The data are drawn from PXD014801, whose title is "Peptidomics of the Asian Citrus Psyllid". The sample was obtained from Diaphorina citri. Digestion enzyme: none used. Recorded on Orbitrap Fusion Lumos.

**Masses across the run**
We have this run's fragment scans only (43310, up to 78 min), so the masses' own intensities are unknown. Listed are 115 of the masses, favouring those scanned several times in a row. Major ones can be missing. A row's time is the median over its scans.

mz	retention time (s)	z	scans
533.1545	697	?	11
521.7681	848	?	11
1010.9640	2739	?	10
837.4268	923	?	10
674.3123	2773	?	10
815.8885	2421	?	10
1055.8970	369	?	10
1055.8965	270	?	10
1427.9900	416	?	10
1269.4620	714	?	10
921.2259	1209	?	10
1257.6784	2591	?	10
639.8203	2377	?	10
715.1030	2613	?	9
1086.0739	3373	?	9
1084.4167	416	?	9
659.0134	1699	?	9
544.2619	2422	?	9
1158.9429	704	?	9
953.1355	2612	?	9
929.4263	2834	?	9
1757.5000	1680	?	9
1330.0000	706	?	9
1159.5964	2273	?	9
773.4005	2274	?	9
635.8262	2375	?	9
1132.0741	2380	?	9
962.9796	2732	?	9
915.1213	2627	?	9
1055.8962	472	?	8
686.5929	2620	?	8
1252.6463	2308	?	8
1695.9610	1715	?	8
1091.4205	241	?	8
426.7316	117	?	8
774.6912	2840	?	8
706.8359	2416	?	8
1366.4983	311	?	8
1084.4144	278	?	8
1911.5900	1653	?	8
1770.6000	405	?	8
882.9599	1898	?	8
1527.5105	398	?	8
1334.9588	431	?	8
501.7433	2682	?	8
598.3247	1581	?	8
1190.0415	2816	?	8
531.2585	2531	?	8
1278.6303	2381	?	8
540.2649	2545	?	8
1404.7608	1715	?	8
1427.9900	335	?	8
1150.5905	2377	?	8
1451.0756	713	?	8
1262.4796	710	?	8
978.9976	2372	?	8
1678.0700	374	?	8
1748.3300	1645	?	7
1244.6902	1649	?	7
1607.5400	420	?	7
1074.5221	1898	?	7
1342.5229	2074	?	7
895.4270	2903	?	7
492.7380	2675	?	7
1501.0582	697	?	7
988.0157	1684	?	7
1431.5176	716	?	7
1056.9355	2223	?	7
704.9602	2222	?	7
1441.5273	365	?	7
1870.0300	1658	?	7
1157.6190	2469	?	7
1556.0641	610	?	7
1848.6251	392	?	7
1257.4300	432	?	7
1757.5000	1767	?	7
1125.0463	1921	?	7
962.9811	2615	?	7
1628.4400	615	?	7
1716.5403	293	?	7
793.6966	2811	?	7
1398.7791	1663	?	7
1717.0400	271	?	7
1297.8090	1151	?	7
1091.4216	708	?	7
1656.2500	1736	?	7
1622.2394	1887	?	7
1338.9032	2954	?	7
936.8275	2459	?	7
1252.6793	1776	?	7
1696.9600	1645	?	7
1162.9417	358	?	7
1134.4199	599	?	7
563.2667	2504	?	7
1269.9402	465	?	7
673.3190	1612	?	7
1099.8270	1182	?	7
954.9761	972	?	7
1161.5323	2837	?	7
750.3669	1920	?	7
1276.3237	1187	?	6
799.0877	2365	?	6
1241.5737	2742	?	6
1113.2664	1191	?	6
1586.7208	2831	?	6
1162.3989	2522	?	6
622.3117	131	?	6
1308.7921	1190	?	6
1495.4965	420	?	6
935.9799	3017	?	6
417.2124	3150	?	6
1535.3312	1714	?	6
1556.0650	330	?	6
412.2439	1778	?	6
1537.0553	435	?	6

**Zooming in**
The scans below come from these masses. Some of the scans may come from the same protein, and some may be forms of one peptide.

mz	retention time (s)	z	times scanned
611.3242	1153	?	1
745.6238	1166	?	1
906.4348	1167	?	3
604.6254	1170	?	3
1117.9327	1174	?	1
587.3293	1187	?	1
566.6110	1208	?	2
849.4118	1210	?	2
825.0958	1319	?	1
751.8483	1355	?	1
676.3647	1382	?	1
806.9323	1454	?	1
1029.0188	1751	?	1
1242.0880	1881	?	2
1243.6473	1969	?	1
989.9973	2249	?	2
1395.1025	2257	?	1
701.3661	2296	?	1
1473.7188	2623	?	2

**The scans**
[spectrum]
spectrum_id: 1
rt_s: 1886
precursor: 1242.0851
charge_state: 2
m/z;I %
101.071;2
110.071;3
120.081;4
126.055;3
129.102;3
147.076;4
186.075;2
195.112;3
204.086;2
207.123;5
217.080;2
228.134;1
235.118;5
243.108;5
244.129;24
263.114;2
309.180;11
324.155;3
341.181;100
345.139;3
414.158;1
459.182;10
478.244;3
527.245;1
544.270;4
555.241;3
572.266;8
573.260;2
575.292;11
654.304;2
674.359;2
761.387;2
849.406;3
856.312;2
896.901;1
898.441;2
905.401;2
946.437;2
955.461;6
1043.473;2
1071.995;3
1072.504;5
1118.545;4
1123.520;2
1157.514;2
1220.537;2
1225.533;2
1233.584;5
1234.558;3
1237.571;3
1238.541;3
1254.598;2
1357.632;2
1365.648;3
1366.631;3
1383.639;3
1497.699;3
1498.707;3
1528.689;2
Top hit: SEQNIVDSINHQYGHSVPHPPQ (confidence 0.99)
Annotation:
101.071: imm(Q)
110.071: imm(H)
147.076: y(1)
195.112: int. PP
207.123: int. PH-CO
217.080: b(2)
228.134: int. NI
235.118: int. PH
243.108: int. QN
244.129: y(2)
324.155: y(3)-NH3
341.181: y(3)
345.139: b(3)
459.182: b(4)
478.244: y(4)
544.270: a(5)
555.241: b(5)-NH3
572.266: b(5)
575.292: y(5)
654.304: b(6)-NH3
674.359: y(6)
761.387: y(7)
849.406: y(15)++
896.901: b(16)-NH3++
898.441: y(8)
905.401: b(16)++
946.437: b(17)-NH3++
955.461: y(9)
1071.995: b(19)++
1072.504: b(19)++ isotope
1118.545: y(10)
1220.537: b(11)-NH3
1233.584: p-NH3++
1237.571: b(11)
1365.648: b(12)
1366.631: y(12)-NH3
1383.639: y(12)
1497.699: y(13)
1498.707: y(13) isotope
1528.689: b(13)

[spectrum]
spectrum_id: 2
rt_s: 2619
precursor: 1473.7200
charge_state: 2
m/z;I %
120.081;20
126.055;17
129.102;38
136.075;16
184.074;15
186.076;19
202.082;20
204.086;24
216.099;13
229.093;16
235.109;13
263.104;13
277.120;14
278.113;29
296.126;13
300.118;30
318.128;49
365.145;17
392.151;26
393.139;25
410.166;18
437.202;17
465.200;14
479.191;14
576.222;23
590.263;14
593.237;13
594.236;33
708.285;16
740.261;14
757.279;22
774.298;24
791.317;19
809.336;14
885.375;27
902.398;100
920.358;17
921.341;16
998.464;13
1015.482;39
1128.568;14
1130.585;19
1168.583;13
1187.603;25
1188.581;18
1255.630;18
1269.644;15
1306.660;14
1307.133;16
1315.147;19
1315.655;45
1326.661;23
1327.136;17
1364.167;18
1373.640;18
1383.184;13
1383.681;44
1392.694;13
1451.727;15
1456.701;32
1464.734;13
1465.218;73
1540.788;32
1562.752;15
Top hit: TTDFENTELNQIRQQLLKSNYNNY (confidence 0.99)
Annotation:
120.081: imm(F)
136.075: imm(Y)
202.082: int. SN
216.099: int. NT
229.093: int. NN
235.109: int. DF-CO
263.104: int. DF
277.120: int. FE
278.113: y(2)-H2O
296.126: y(2)
300.118: b(3)-H2O
318.128: b(3)
365.145: int. SNY
393.139: y(3)-NH3
410.166: y(3)
437.202: a(4)
465.200: b(4)
479.191: int. SNYN
576.222: b(5)-H2O
594.236: b(5)
708.285: b(6)
757.279: y(6)-NH3
774.298: y(6)
791.317: b(7)-H2O
809.336: b(7)
885.375: y(7)-NH3
902.398: y(7)
920.358: b(8)-H2O
921.341: b(8)-NH3
998.464: y(8)-NH3
1015.482: y(8)
1128.568: y(9)
1130.585: b(19)++
1168.583: y(19)-NH3++
1187.603: b(20)++
1306.660: y(21)-NH3++
1315.147: y(21)++
1315.655: y(21)++ isotope
1364.167: y(22)-NH3++
1383.184: b(23)++
1464.734: p-H2O++
1465.218: p-NH3++
1540.788: y(12)
1562.752: b(13)

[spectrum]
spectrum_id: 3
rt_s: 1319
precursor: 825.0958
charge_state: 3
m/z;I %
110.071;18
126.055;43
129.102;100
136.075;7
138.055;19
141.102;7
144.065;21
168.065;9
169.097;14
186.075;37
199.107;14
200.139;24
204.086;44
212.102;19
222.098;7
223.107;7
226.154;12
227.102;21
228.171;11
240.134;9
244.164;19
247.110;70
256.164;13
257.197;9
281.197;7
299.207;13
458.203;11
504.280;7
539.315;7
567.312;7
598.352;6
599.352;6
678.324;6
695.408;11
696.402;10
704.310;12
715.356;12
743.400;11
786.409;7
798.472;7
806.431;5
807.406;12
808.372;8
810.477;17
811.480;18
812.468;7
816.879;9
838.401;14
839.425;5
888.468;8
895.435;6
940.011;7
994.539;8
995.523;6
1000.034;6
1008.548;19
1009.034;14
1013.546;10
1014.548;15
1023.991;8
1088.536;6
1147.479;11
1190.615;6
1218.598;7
Top hit: AKVKKENPPTESYLRHHPNPM (confidence 0.90)
Annotation:
110.071: imm(H)
136.075: imm(Y)
141.102: b(3)-H2O++
200.139: b(2)
247.110: y(2)
281.197: b(3)-H2O
299.207: b(3)
458.203: y(4)
838.401: y(14)++
940.011: b(16)++
1000.034: b(17)-NH3++
1008.548: b(17)++
1023.991: y(17)++

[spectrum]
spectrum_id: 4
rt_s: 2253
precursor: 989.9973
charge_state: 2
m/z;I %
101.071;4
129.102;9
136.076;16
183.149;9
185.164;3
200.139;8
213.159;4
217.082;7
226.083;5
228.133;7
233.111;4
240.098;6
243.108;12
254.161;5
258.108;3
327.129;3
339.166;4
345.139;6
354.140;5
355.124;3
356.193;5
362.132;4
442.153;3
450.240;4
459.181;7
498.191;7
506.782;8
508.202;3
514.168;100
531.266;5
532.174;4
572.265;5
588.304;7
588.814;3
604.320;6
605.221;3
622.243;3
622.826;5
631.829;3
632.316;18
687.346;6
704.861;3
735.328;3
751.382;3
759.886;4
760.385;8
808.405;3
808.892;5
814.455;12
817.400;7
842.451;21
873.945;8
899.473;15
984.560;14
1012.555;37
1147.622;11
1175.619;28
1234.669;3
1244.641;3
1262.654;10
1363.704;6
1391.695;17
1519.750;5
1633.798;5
Top hit: RPYNTPIGLYSEQNIVD (confidence 0.99)
Annotation:
101.071: imm(Q)
136.076: imm(Y)
185.164: int. IV-CO
200.139: int. NI-CO
213.159: int. IV
217.082: int. SE
228.133: int. NI
233.111: y(2)
240.098: int. EQ-H2O
243.108: int. QN
254.161: b(2)
258.108: int. EQ
327.129: int. SEQ-H2O
345.139: int. SEQ
356.193: int. QNI
450.240: b(8)++
459.181: int. SEQN
506.782: b(9)++
508.202: int. YSEQ
531.266: b(4)
588.304: y(5)
604.320: a(5)
622.826: b(11)-H2O++
631.829: b(11)++
632.316: b(5)
687.346: b(12)-H2O++
751.382: b(13)-H2O++
760.385: b(13)++
808.405: b(14)-H2O++
808.892: b(14)-NH3++
814.455: a(7)
817.400: b(14)++
842.451: b(7)
873.945: b(15)++
899.473: b(8)
984.560: a(9)
1012.555: b(9)
1147.622: a(10)
1175.619: b(10)
1244.641: b(11)-H2O
1262.654: b(11)
1363.704: a(12)
1391.695: b(12)
1519.750: b(13)
1633.798: b(14)

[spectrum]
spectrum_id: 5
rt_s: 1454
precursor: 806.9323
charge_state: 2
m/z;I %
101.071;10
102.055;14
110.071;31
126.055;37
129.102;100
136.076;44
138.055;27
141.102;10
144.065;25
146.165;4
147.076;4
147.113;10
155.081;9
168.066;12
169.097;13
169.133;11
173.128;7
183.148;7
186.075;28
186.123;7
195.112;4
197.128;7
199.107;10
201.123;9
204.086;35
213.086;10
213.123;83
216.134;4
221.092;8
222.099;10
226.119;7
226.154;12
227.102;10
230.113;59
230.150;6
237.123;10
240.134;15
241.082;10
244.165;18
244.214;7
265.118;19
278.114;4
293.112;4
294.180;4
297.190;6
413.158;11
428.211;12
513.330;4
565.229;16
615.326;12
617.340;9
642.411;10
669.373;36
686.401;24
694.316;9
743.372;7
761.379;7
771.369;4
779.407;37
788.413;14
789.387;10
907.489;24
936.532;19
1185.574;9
Top hit: KTVVYDPAKSETFK (confidence 0.90)
Annotation:
102.055: imm(E)
129.102: y(1)-H2O
136.076: imm(Y)
147.113: y(1)
213.123: b(2)-NH3
230.150: b(2)
294.180: y(2)
907.489: y(8)
1185.574: y(10)

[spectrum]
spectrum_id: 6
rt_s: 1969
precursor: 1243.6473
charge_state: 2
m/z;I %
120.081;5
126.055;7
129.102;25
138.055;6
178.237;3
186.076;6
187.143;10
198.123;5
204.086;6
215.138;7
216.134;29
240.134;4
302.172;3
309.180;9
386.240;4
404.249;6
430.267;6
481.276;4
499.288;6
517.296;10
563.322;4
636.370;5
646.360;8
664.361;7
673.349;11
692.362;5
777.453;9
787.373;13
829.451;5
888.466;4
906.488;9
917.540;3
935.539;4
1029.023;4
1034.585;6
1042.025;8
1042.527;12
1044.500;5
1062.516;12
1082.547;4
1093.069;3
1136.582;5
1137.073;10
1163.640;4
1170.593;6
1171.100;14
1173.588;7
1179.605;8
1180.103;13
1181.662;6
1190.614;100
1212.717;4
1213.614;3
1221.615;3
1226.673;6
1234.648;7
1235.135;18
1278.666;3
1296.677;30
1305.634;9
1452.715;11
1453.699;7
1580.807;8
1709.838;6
Top hit: TLSKSFIEKFDPTYRPGDEKK (confidence 0.99)
Annotation:
120.081: imm(F)
129.102: y(1)-H2O
187.143: a(2)
198.123: int. SK-H2O
215.138: b(2)
216.134: int. SK
302.172: b(3)
386.240: y(3)-H2O
404.249: y(3)
430.267: b(4)
499.288: b(5)-H2O
517.296: b(5)
636.370: a(6)
646.360: b(6)-H2O
664.361: b(6)
673.349: y(6)
777.453: b(7)
829.451: y(7)
888.466: b(8)-H2O
906.488: b(8)
1029.023: y(17)++
1034.585: b(9)
1042.025: b(18)++
1042.527: b(18)++ isotope
1093.069: y(18)++
1136.582: y(19)++
1163.640: b(10)-H2O
1170.593: b(20)++
1171.100: b(20)++ isotope
1173.588: y(10)-NH3
1181.662: b(10)
1190.614: y(10)
1234.648: p-H2O++
1235.135: p-NH3++
1278.666: b(11)-H2O
1296.677: b(11)
1305.634: y(11)
1452.715: y(12)
1580.807: y(13)
1709.838: y(14)

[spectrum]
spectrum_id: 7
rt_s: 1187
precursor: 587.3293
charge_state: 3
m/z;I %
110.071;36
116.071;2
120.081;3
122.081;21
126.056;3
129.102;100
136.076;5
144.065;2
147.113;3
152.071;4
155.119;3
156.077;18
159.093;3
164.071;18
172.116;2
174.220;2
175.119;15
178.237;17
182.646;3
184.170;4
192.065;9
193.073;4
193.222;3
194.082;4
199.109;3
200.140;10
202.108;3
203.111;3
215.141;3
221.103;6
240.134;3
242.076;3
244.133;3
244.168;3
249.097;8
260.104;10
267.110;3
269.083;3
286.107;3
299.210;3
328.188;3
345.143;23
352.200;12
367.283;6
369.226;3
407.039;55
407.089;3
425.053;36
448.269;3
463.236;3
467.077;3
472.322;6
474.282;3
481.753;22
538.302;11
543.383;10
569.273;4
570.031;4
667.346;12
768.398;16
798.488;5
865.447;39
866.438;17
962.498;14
Relative to scan 3, the neutral mass is about 713.30 Da lighter. Recurring here: that scan's b(2) and b(3). Moved by the same mass, divided by the ion's charge: that scan's y(14)++ to 481.753 (y(8)++ here).
Top hit: AKVKKENPPTESYLR (confidence 0.99)
Annotation:
136.076: imm(Y)
175.119: y(1)
200.140: b(2)
299.210: b(3)
448.269: b(8)++
481.753: y(8)++
538.302: y(4)
667.346: y(5)
768.398: y(6)
798.488: b(7)
865.447: y(7)
962.498: y(8)

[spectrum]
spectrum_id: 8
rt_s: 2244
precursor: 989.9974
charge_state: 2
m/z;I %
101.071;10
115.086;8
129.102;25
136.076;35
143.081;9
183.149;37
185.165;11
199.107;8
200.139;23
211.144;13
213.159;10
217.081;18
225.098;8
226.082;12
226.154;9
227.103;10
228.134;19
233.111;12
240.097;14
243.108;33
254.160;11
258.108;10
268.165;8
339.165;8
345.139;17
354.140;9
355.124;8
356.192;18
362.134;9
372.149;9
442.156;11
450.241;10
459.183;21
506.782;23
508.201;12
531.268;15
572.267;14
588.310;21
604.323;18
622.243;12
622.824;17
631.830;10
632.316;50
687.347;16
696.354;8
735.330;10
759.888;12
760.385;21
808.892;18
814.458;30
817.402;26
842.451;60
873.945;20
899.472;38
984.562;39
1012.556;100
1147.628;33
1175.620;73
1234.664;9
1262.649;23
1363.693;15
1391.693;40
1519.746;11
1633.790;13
The same precursor as scan 4 and at about the same time. Shared peaks include scan 4's b(11)++, b(12), b(13), b(13)++, b(14), b(14)++, b(15)++ and y(2).
Top hit: RPYNTPIGLYSEQNIVD (confidence 0.99)
Annotation:
101.071: imm(Q)
136.076: imm(Y)
183.149: int. PI-CO
185.165: int. IV-CO
199.107: int. TP
200.139: int. NI-CO
211.144: int. PI
213.159: int. IV
217.081: int. SE
228.134: int. NI
233.111: y(2)
240.097: int. EQ-H2O
243.108: int. QN
254.160: b(2)
258.108: int. EQ
268.165: int. PIG
345.139: int. SEQ
354.140: int. EQN-H2O
356.192: int. QNI
372.149: int. EQN
450.241: b(8)++
459.183: int. SEQN
506.782: b(9)++
508.201: int. YSEQ
531.268: b(4)
604.323: a(5)
622.824: b(11)-H2O++
631.830: b(11)++
632.316: b(5)
687.347: b(12)-H2O++
696.354: b(12)++
760.385: b(13)++
808.892: b(14)-NH3++
814.458: a(7)
817.402: b(14)++
842.451: b(7)
873.945: b(15)++
899.472: b(8)
984.562: a(9)
1012.556: b(9)
1147.628: a(10)
1175.620: b(10)
1234.664: a(11)
1262.649: b(11)
1363.693: a(12)
1391.693: b(12)
1519.746: b(13)
1633.790: b(14)

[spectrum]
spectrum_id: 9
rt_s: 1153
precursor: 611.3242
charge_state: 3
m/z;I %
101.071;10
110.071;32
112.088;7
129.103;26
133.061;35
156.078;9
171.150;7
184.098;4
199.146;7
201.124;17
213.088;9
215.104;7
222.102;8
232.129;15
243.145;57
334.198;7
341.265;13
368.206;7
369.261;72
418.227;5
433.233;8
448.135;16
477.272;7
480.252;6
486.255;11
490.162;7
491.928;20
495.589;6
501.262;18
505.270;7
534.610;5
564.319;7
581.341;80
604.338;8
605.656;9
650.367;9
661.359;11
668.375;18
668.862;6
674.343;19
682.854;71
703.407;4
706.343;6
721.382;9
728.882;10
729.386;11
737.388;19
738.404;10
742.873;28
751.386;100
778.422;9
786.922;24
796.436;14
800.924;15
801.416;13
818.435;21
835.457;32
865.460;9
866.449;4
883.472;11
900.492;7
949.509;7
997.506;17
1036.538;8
Top hit: RVIPDSQSNPNRHVVN (confidence 0.99)
Annotation:
101.071: imm(Q)
110.071: imm(H)
112.088: imm(R-NH3)
133.061: y(1)
171.150: int. VV-CO
199.146: int. VV
213.088: int. PD
215.104: y(2)-NH3
232.129: y(2)
341.265: a(3)
368.206: int. PNR
369.261: b(3)
418.227: y(7)++
433.233: b(8)-H2O++
564.319: b(5)-NH3
581.341: b(5)
605.656: p-NH3+++
650.367: b(6)-H2O
668.375: b(6)
674.343: b(12)-NH3++
682.854: b(12)++
703.407: int. PNRHVV
721.382: y(6)-NH3
738.404: y(6)
742.873: b(13)-NH3++
751.386: b(13)++
778.422: b(7)-H2O
796.436: b(7)
800.924: b(14)++
818.435: y(7)-NH3
835.457: y(7)
865.460: b(8)-H2O
866.449: b(8)-NH3
883.472: b(8)
949.509: y(8)
997.506: b(9)
1036.538: y(9)

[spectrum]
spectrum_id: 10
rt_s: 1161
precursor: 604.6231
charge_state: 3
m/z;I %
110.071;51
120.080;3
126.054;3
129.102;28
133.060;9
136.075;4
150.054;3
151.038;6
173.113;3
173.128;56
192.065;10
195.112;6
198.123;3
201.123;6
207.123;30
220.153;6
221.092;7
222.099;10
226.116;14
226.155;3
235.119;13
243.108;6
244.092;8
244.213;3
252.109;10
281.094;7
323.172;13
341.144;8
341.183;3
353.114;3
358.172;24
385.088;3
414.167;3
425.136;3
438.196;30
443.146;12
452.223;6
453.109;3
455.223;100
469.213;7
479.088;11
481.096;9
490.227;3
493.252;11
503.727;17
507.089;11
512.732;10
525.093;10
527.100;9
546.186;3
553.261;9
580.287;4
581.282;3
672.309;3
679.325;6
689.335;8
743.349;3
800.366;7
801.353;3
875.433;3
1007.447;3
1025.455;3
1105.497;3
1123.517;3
Top hit: SINHQYGHSVPHPPQN (confidence 0.99)
Annotation:
110.071: imm(H)
133.060: y(1)
136.075: imm(Y)
173.128: a(2)
195.112: int. PP
198.123: int. PQ-CO
201.123: b(2)
207.123: int. PH-CO
221.092: int. YG
226.116: int. PQ
235.119: int. PH
243.108: y(2)-H2O
244.092: y(2)-NH3
252.109: int. NH
323.172: int. PPQ
341.144: y(3)-NH3
358.172: y(3)
438.196: y(4)-NH3
452.223: b(4)
455.223: y(4)
469.213: b(8)++
493.252: int. INHQ
503.727: b(9)-H2O++
512.732: b(9)++
553.261: b(10)-H2O++
580.287: b(5)
672.309: y(6)-NH3
679.325: b(12)++
689.335: y(6)
743.349: b(6)
800.366: b(7)
875.433: y(8)
1123.517: b(10)

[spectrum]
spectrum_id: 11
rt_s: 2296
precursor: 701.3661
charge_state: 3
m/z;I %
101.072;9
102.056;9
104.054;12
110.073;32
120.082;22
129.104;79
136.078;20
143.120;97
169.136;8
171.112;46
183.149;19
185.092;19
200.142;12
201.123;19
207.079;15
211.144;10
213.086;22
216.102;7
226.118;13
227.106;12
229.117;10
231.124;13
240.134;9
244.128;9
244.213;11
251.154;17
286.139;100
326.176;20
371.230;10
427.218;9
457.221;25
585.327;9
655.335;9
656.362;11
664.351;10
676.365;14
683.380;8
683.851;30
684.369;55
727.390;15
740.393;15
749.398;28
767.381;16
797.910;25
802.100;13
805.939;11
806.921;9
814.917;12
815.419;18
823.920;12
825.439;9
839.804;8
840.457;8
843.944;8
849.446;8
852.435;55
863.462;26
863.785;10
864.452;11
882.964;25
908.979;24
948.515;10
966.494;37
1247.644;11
Top hit: GLDLGLSRGFSGSQAAKHLMG (confidence 0.99)
Annotation:
101.072: imm(Q)
104.054: imm(M)
110.073: imm(H)
120.082: imm(F)
143.120: a(2)
171.112: b(2)
201.123: int. LS
207.079: y(2)
229.117: y(4)++
286.139: b(3)
371.230: int. LGLS
457.221: y(4)
656.362: b(7)
727.390: y(7)
767.381: y(15)++
814.917: b(17)-NH3++
815.419: y(16)-NH3++
823.920: y(16)++
852.435: y(17)++
882.964: b(18)-H2O++
908.979: y(18)++
948.515: b(19)++
966.494: y(19)++
1247.644: b(13)

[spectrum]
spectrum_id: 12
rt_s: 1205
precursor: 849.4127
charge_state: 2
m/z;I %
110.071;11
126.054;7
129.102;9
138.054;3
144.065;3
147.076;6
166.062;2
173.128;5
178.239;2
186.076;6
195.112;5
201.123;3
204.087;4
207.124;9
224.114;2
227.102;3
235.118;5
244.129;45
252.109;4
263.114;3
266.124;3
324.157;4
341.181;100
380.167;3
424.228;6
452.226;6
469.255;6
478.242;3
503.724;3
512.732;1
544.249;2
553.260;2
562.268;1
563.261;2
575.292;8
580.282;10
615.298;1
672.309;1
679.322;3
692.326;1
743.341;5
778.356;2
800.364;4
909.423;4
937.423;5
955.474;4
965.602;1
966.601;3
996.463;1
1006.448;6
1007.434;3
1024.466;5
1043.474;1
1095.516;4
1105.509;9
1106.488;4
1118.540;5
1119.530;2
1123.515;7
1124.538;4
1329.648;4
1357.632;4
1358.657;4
Relative to scan 10, the neutral mass is about 114.04 Da lighter. The peaks in common include scan 10's b(2), b(4), b(5), b(6), b(7), b(9)++, b(10) and b(12)++. Moved by the same mass: scan 10's y(3) to 244.129 (y(2) here), y(4) to 341.181 (y(3) here), y(6) to 575.292 (y(5) here).
Top hit: SINHQYGHSVPHPPQ (confidence 0.99)
Annotation:
110.071: imm(H)
147.076: y(1)
173.128: a(2)
195.112: int. PP
201.123: b(2)
207.124: int. PH-CO
224.114: int. NH-CO
227.102: y(2)-NH3
235.118: int. PH
244.129: y(2)
252.109: int. NH
266.124: int. HQ
324.157: y(3)-NH3
341.181: y(3)
380.167: int. NHQ
424.228: a(4)
452.226: b(4)
478.242: y(4)
503.724: b(9)-H2O++
512.732: b(9)++
553.260: b(10)-H2O++
562.268: b(10)++
563.261: b(5)-NH3
575.292: y(5)
580.282: b(5)
679.322: b(12)++
692.326: y(12)++
743.341: b(6)
800.364: b(7)
937.423: b(8)
955.474: y(9)
996.463: a(9)
1006.448: b(9)-H2O
1007.434: b(9)-NH3
1024.466: b(9)
1105.509: b(10)-H2O
1106.488: b(10)-NH3
1118.540: y(10)
1123.515: b(10)
1329.648: a(12)
1357.632: b(12)

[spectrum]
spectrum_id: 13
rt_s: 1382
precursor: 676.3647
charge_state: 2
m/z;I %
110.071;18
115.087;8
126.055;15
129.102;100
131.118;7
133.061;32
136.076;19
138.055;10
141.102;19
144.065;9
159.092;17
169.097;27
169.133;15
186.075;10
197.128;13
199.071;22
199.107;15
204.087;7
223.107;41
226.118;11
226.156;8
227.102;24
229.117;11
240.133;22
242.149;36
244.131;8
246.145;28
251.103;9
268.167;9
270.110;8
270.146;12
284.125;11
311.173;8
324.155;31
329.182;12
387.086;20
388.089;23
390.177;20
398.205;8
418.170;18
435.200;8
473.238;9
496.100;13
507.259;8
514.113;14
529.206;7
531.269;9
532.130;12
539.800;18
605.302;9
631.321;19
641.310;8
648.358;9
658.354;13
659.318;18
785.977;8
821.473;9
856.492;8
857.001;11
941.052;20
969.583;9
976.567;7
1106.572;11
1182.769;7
Top hit: SYKQKVADSVLN (confidence 0.90)
Annotation:
133.061: y(1)
136.076: imm(Y)
223.107: a(2)
229.117: y(2)-NH3
246.145: y(2)
251.103: b(2)
507.259: b(4)
1106.572: b(10)

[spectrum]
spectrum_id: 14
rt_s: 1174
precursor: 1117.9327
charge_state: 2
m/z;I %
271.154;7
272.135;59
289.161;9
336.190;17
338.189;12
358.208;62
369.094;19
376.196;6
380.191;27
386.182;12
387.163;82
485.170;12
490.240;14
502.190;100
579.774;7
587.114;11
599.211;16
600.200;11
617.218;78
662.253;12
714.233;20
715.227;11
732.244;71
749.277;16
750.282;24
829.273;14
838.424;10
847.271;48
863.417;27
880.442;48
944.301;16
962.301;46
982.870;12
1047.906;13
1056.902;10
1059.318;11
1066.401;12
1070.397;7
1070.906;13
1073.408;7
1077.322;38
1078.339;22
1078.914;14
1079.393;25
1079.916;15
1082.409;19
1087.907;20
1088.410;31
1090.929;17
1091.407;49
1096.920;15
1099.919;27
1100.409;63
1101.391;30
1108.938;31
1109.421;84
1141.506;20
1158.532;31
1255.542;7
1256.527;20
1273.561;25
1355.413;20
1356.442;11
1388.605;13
Top hit: RDDDDDDDDYDFSRNRNS (confidence 0.99)
Annotation:
271.154: int. RN
272.135: b(2)
376.196: y(3)
387.163: b(3)
485.170: b(4)-NH3
490.240: y(4)
502.190: b(4)
579.774: y(9)++
599.211: b(5)-H2O
600.200: b(5)-NH3
617.218: b(5)
714.233: b(6)-H2O
715.227: b(6)-NH3
732.244: b(6)
829.273: b(7)-H2O
847.271: b(7)
863.417: y(7)-NH3
880.442: y(7)
944.301: b(8)-H2O
962.301: b(8)
1056.902: b(17)-NH3++
1059.318: b(9)-H2O
1077.322: b(9)
1108.938: p-H2O++
1109.421: p-NH3++
1141.506: y(9)-NH3
1158.532: y(9)
1255.542: y(10)-H2O
1256.527: y(10)-NH3
1273.561: y(10)
1355.413: b(11)
1388.605: y(11)

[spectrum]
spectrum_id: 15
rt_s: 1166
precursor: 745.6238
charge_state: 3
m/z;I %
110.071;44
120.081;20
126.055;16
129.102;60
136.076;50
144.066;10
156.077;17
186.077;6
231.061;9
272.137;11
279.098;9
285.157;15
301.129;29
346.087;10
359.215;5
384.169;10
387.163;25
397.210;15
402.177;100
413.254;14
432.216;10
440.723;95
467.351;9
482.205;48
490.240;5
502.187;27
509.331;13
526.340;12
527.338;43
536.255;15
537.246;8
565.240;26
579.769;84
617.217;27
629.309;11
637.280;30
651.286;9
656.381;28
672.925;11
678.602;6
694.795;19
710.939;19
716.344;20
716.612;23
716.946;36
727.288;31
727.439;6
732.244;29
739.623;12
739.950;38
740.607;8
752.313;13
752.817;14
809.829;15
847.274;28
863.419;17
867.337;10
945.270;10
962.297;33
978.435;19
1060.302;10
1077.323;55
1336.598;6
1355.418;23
The same neutral mass as scan 14, in a different charge state and at about the same time. Shared peaks include scan 14's b(5), b(6), b(7), b(8), b(9), b(11), y(4) and y(9)++.
Top hit: RDDDDDDDDYDFSRNRNS (confidence 0.99)
Annotation:
120.081: imm(F)
136.076: imm(Y)
231.061: int. DD
272.137: b(2)
279.098: int. DY
346.087: int. DDD
387.163: b(3)
432.216: y(7)-NH3++
440.723: y(7)++
490.240: y(4)
502.187: b(4)
579.769: y(9)++
617.217: b(5)
629.309: y(5)-NH3
637.280: y(10)++
694.795: y(11)++
716.344: y(6)-NH3
732.244: b(6)
739.623: p-H2O+++
739.950: p-NH3+++
752.313: y(12)++
752.817: y(12)++ isotope
809.829: y(13)++
847.274: b(7)
863.419: y(7)-NH3
867.337: y(14)++
945.270: b(8)-NH3
962.297: b(8)
978.435: y(8)-NH3
1060.302: b(9)-NH3
1077.323: b(9)
1355.418: b(11)

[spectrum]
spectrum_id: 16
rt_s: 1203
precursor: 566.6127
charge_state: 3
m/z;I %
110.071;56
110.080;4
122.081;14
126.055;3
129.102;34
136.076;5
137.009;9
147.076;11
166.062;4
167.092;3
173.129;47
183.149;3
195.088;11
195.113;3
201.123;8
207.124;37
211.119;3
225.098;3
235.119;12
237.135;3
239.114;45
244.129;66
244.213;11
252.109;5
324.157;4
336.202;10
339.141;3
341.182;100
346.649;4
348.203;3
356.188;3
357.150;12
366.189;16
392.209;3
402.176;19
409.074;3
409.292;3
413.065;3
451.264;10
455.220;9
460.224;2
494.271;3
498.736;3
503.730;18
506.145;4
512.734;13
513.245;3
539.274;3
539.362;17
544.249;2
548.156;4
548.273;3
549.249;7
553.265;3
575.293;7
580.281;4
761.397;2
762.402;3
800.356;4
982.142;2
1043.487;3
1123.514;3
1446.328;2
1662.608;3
Same neutral mass as scan 12, in a different charge state and at about the same time. Recurring here: scan 12's b(2), b(5), b(9)++, b(10), y(1), y(2), y(3) and y(5).
Top hit: SINHQYGHSVPHPPQ (confidence 0.99)
Annotation:
110.071: imm(H)
136.076: imm(Y)
147.076: y(1)
167.092: int. GH-CO
173.129: a(2)
195.088: int. GH
195.113: int. PP
201.123: b(2)
207.124: int. PH-CO
225.098: int. HS
235.119: int. PH
244.129: y(2)
252.109: int. NH
324.157: y(3)-NH3
341.182: y(3)
503.730: b(9)-H2O++
512.734: b(9)++
553.265: b(10)-H2O++
575.293: y(5)
580.281: b(5)
761.397: y(7)
1123.514: b(10)

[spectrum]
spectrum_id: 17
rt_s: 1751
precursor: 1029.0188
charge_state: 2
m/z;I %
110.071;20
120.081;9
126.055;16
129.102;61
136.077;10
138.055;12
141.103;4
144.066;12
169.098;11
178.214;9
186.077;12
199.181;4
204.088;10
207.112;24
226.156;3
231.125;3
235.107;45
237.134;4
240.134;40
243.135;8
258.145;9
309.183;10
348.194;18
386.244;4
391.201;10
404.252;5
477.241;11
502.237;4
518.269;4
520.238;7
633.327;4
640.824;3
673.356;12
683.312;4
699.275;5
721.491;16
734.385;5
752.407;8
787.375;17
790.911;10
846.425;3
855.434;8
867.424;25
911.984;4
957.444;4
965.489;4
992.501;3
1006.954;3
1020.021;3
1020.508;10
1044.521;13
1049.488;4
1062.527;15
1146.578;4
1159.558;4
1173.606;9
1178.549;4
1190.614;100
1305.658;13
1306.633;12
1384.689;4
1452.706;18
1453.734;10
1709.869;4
Compared with scan 6, the neutral mass is about 429.26 Da lighter. The peaks in common include scan 6's y(3), y(6), y(10), y(11), y(12) and y(14). Shifted by that mass: that scan's b(6) to 235.107 (b(2) here), b(7) to 348.194 (b(3) here), b(8) to 477.241 (b(4) here), b(10) to 752.407 (b(6) here), b(11) to 867.424 (b(7) here).
Top hit: SFIEKFDPTYRPGDEKK (confidence 0.99)
Annotation:
120.081: imm(F)
129.102: y(1)-H2O
136.077: imm(Y)
207.112: a(2)
235.107: b(2)
240.134: int. EK-H2O
243.135: int. IE
258.145: int. EK
348.194: b(3)
386.244: y(3)-H2O
391.201: int. KFD
404.252: y(3)
477.241: b(4)
673.356: y(6)
734.385: b(6)-H2O
752.407: b(6)
790.911: y(13)++
846.425: y(14)-H2O++
855.434: y(14)++
867.424: b(7)
911.984: y(15)++
992.501: y(8)
1020.021: p-H2O++
1020.508: p-NH3++
1173.606: y(10)-NH3
1190.614: y(10)
1305.658: y(11)
1384.689: b(11)
1452.706: y(12)
1709.869: y(14)

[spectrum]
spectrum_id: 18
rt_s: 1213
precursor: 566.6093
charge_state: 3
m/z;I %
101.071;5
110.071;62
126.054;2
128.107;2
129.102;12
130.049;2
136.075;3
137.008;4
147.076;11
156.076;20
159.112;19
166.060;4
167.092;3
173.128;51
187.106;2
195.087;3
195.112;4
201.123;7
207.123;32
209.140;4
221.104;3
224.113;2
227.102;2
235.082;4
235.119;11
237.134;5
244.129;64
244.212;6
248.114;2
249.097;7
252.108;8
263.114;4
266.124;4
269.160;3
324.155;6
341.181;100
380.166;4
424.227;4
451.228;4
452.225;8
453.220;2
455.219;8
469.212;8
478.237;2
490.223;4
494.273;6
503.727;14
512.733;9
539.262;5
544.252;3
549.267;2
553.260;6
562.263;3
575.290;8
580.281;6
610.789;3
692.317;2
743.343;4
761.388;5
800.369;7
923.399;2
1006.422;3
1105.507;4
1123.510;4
The same neutral mass as scan 12, at another charge and at about the same time. Shared peaks include that scan's b(10), b(10)++, y(1), y(2), y(3), y(4), y(5) and y(12)++.
Top hit: SINHQYGHSVPHPPQ (confidence 0.99)
Annotation:
101.071: imm(Q)
110.071: imm(H)
130.049: y(1)-NH3
136.075: imm(Y)
147.076: y(1)
159.112: int. SV-CO
167.092: int. GH-CO
173.128: a(2)
187.106: int. SV
195.087: int. GH
195.112: int. PP
201.123: b(2)
207.123: int. PH-CO
224.113: int. NH-CO
227.102: y(2)-NH3
235.119: int. PH
244.129: y(2)
252.108: int. NH
266.124: int. HQ
324.155: y(3)-NH3
341.181: y(3)
380.166: int. NHQ
424.227: a(4)
452.225: b(4)
469.212: b(8)++
478.237: y(4)
503.727: b(9)-H2O++
512.733: b(9)++
553.260: b(10)-H2O++
562.263: b(10)++
575.290: y(5)
580.281: b(5)
610.789: b(11)++
692.317: y(12)++
743.343: b(6)
761.388: y(7)
800.369: b(7)
1105.507: b(10)-H2O
1123.510: b(10)

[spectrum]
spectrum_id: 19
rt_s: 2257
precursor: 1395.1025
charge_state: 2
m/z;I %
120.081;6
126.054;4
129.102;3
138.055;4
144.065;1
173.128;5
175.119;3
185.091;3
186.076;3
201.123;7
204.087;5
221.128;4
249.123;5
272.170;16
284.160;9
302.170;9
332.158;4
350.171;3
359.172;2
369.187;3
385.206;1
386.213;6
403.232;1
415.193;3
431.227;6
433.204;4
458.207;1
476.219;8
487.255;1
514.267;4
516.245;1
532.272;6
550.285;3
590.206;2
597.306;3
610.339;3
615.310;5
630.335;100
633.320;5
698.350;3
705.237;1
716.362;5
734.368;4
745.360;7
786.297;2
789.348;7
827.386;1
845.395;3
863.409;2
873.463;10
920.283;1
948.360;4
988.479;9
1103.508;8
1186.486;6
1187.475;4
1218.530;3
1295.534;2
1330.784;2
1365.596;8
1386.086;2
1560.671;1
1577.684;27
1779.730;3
Top hit: SLTFTTTEESDPDFDDDKDPFNPR (confidence 0.99)
Annotation:
120.081: imm(F)
173.128: a(2)
175.119: y(1)
201.123: b(2)
221.128: int. TF-CO
249.123: int. TF
272.170: y(2)
284.160: b(3)-H2O
302.170: b(3)
332.158: int. TFT-H2O
350.171: int. TFT
359.172: int. PFN
369.187: y(3)-NH3
386.213: y(3)
431.227: b(4)-H2O
532.272: b(5)-H2O
550.285: b(5)
590.206: int. PDFDD
630.335: y(5)
633.320: b(6)-H2O
705.237: int. PDFDDD
734.368: b(7)-H2O
745.360: y(6)
789.348: y(13)++
863.409: b(8)-H2O
873.463: y(7)
988.479: y(8)
1103.508: y(9)
1218.530: y(10)
1365.596: y(11)
1386.086: p-H2O++
1560.671: y(13)-NH3
1577.684: y(13)
1779.730: y(15)

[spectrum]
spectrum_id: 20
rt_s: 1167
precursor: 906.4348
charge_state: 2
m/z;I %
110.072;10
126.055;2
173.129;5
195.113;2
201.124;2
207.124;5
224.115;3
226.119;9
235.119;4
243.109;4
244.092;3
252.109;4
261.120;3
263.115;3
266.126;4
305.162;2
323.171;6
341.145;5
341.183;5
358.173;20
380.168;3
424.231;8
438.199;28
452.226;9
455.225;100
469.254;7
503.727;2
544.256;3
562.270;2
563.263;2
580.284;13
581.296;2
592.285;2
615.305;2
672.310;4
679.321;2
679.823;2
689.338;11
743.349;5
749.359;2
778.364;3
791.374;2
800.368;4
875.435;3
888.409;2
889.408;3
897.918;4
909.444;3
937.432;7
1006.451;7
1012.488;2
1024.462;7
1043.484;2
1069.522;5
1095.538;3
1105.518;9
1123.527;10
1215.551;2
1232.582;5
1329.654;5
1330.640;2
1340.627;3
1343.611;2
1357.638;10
The same neutral mass as scan 10, in a different charge state and at about the same time. The peaks in common include that scan's b(6), b(7), b(10), b(12)++, y(3), y(4), y(6) and y(8).
Top hit: SINHQYGHSVPHPPQN (confidence 0.99)
Annotation:
110.072: imm(H)
173.129: a(2)
195.113: int. PP
201.124: b(2)
207.124: int. PH-CO
224.115: int. NH-CO
226.119: int. PQ
235.119: int. PH
243.109: y(2)-H2O
244.092: y(2)-NH3
252.109: int. NH
261.120: y(2)
266.126: int. HQ
323.171: int. PPQ
341.145: y(3)-NH3
358.173: y(3)
380.168: int. NHQ
424.231: a(4)
438.199: y(4)-NH3
452.226: b(4)
455.225: y(4)
503.727: b(9)-H2O++
562.270: b(10)++
563.263: b(5)-NH3
580.284: b(5)
592.285: y(5)
672.310: y(6)-NH3
679.321: b(12)++
679.823: b(12)++ isotope
689.338: y(6)
743.349: b(6)
749.359: y(13)++
800.368: b(7)
875.435: y(8)
897.918: p-NH3++
937.432: b(8)
1006.451: b(9)-H2O
1012.488: y(9)
1024.462: b(9)
1069.522: y(10)
1095.538: a(10)
1105.518: b(10)-H2O
1123.527: b(10)
1215.551: y(11)-NH3
1232.582: y(11)
1329.654: a(12)
1340.627: b(12)-NH3
1343.611: y(12)-NH3
1357.638: b(12)

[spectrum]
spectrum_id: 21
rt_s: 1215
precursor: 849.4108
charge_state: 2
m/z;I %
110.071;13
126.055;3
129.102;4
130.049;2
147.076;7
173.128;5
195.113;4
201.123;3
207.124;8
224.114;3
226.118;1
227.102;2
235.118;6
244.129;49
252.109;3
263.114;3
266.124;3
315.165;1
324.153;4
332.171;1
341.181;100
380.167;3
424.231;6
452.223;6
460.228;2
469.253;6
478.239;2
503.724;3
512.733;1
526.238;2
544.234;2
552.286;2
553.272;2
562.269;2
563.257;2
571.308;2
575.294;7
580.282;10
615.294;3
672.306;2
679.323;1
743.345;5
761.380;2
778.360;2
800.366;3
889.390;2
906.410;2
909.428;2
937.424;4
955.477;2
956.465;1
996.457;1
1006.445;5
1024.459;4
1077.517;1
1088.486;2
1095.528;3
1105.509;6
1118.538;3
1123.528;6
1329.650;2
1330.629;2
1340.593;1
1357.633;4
Same neutral mass as scan 18, at another charge and at about the same time. Shared peaks include that scan's b(9)++, b(10), b(10)++, y(1), y(2), y(3), y(4) and y(5).
Top hit: SINHQYGHSVPHPPQ (confidence 0.99)
Annotation:
110.071: imm(H)
130.049: y(1)-NH3
147.076: y(1)
173.128: a(2)
195.113: int. PP
201.123: b(2)
207.124: int. PH-CO
224.114: int. NH-CO
226.118: y(2)-H2O
227.102: y(2)-NH3
235.118: int. PH
244.129: y(2)
252.109: int. NH
266.124: int. HQ
315.165: b(3)
324.153: y(3)-NH3
332.171: int. PHP
341.181: y(3)
380.167: int. NHQ
424.231: a(4)
452.223: b(4)
460.228: y(4)-H2O
478.239: y(4)
503.724: b(9)-H2O++
512.733: b(9)++
552.286: a(5)
562.269: b(10)++
563.257: b(5)-NH3
575.294: y(5)
580.282: b(5)
615.294: y(11)-NH3++
679.323: b(12)++
743.345: b(6)
800.366: b(7)
909.428: a(8)
937.424: b(8)
955.477: y(9)
996.457: a(9)
1006.445: b(9)-H2O
1024.459: b(9)
1095.528: a(10)
1105.509: b(10)-H2O
1118.538: y(10)
1123.528: b(10)
1329.650: a(12)
1357.633: b(12)

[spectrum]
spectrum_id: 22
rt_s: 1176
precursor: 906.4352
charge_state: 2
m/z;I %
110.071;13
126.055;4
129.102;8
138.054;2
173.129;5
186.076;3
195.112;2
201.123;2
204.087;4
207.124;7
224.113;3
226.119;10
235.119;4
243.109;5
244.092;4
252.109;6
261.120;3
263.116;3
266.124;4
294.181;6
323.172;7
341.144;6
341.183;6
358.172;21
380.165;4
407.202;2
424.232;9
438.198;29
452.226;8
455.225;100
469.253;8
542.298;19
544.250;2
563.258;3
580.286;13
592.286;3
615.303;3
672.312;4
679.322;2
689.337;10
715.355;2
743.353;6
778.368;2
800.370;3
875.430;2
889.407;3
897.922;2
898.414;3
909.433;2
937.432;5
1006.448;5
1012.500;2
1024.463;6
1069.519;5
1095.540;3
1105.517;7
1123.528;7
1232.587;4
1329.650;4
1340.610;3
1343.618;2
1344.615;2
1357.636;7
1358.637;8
Same precursor as scan 20 and at about the same time. Recurring here: scan 20's y(3), y(4), y(5), y(6), y(8), y(9), y(10) and y(11).
Top hit: SINHQYGHSVPHPPQN (confidence 0.99)
Annotation:
110.071: imm(H)
173.129: a(2)
195.112: int. PP
201.123: b(2)
207.124: int. PH-CO
224.113: int. NH-CO
226.119: int. PQ
235.119: int. PH
243.109: y(2)-H2O
244.092: y(2)-NH3
252.109: int. NH
261.120: y(2)
266.124: int. HQ
323.172: int. PPQ
341.144: y(3)-NH3
358.172: y(3)
424.232: a(4)
438.198: y(4)-NH3
452.226: b(4)
455.225: y(4)
563.258: b(5)-NH3
580.286: b(5)
592.286: y(5)
672.312: y(6)-NH3
679.322: b(12)++
689.337: y(6)
715.355: a(6)
743.353: b(6)
800.370: b(7)
875.430: y(8)
897.922: p-NH3++
909.433: a(8)
937.432: b(8)
1006.448: b(9)-H2O
1012.500: y(9)
1024.463: b(9)
1069.519: y(10)
1095.540: a(10)
1105.517: b(10)-H2O
1123.528: b(10)
1232.587: y(11)
1329.650: a(12)
1340.610: b(12)-NH3
1343.618: y(12)-NH3
1344.615: y(12)-NH3 isotope
1357.636: b(12)
1358.637: b(12) isotope

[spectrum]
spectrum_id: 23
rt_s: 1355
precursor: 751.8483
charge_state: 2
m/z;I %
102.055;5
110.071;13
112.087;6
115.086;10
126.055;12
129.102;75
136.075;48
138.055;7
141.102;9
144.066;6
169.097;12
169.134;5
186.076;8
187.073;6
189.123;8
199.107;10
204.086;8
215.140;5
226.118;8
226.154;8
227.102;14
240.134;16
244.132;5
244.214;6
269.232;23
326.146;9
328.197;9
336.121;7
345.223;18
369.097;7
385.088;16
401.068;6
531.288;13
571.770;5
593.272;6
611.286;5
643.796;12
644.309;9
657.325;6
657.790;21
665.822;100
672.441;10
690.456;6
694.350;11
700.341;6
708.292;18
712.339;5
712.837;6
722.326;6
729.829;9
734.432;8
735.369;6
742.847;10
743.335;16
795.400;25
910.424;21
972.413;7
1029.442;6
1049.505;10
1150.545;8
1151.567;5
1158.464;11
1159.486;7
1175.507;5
Top hit: GDYTRDTYGERLG (confidence 0.99)
Annotation:
102.055: imm(E)
112.087: imm(R-NH3)
136.075: imm(Y)
187.073: int. GE
189.123: y(2)
328.197: y(3)-NH3
336.121: b(3)
345.223: y(3)
531.288: y(5)
593.272: b(5)
657.790: b(11)++
665.822: y(11)++
694.350: y(6)
708.292: b(6)
742.847: p-H2O++
743.335: p-NH3++
795.400: y(7)
910.424: y(8)
972.413: b(8)
1029.442: b(9)
1049.505: y(9)-NH3
1150.545: y(10)-NH3
1158.464: b(10)

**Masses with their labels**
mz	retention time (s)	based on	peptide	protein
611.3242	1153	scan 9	RVIPDSQSNPNRHVVN	PDZ and LIM domain protein 3 isoform X1 (A0A1S3DG36)
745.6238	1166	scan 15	RDDDDDDDDYDFSRNRNS	Uncharacterized protein LOC103515486 (A0A1S3DC36)
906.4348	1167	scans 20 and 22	SINHQYGHSVPHPPQN	PDZ and LIM domain protein 3 isoform X1 (A0A1S3DG36)
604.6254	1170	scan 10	SINHQYGHSVPHPPQN	PDZ and LIM domain protein 3 isoform X1 (A0A1S3DG36)
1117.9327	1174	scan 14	RDDDDDDDDYDFSRNRNS	Uncharacterized protein LOC103515486 (A0A1S3DC36)
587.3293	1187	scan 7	AKVKKENPPTESYLR	PDZ and LIM domain protein 3 isoform X1 (A0A1S3DG36)
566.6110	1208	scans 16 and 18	SINHQYGHSVPHPPQ	PDZ and LIM domain protein 3 isoform X1 (A0A1S3DG36)
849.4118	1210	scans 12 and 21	SINHQYGHSVPHPPQ	PDZ and LIM domain protein 3 isoform X1 (A0A1S3DG36)
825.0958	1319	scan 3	AKVKKENPPTESYLRHHPNPM	PDZ and LIM domain protein 3 isoform X1 (A0A1S3DG36)
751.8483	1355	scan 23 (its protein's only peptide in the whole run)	GDYTRDTYGERLG	RNA-binding protein lark (A0A1S3DTA8) (rests on one peptide)
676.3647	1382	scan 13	SYKQKVADSVLN	PDZ and LIM domain protein 3 isoform X1 (A0A1S3DG36)
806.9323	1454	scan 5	KTVVYDPAKSETFK	PDZ and LIM domain protein 3 isoform X1 (A0A1S3DG36)
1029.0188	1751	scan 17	SFIEKFDPTYRPGDEKK	Uncharacterized protein LOC103515486 (A0A1S3DC36)
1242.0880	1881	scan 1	SEQNIVDSINHQYGHSVPHPPQ	PDZ and LIM domain protein 3 isoform X1 (A0A1S3DG36)
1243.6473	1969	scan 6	TLSKSFIEKFDPTYRPGDEKK	Uncharacterized protein LOC103515486 (A0A1S3DC36)
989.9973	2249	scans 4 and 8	RPYNTPIGLYSEQNIVD	PDZ and LIM domain protein 3 isoform X1 (A0A1S3DG36)
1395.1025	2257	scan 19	SLTFTTTEESDPDFDDDKDPFNPR	Uncharacterized protein LOC103515486 (A0A1S3DC36)
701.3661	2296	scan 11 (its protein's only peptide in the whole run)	GLDLGLSRGFSGSQAAKHLMG	Neuropeptide DH31 (A0A2U9PG10) (rests on one peptide)
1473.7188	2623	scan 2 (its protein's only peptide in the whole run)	TTDFENTELNQIRQQLLKSNYNNY	Uncharacterized protein LOC103514764 (A0A3Q0J478) (rests on one peptide)

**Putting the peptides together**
- Scans 1, 3, 4, 5, 7, 8, 9, 10, 12, 13, 16, 18, 20, 21 and 22: 9 peptides of PDZ and LIM domain protein 3 isoform X1 (LOC103517780, A0A1S3DG36). These scans cover residues 180-200, 216-276 and 304-317 of its 388 residues.
- Scans 6, 14, 15, 17 and 19: 4 peptides of Uncharacterized protein LOC103515486 (LOC103515486, A0A1S3DC36). These scans cover residues 24-41 and 43-87 of its 172 residues.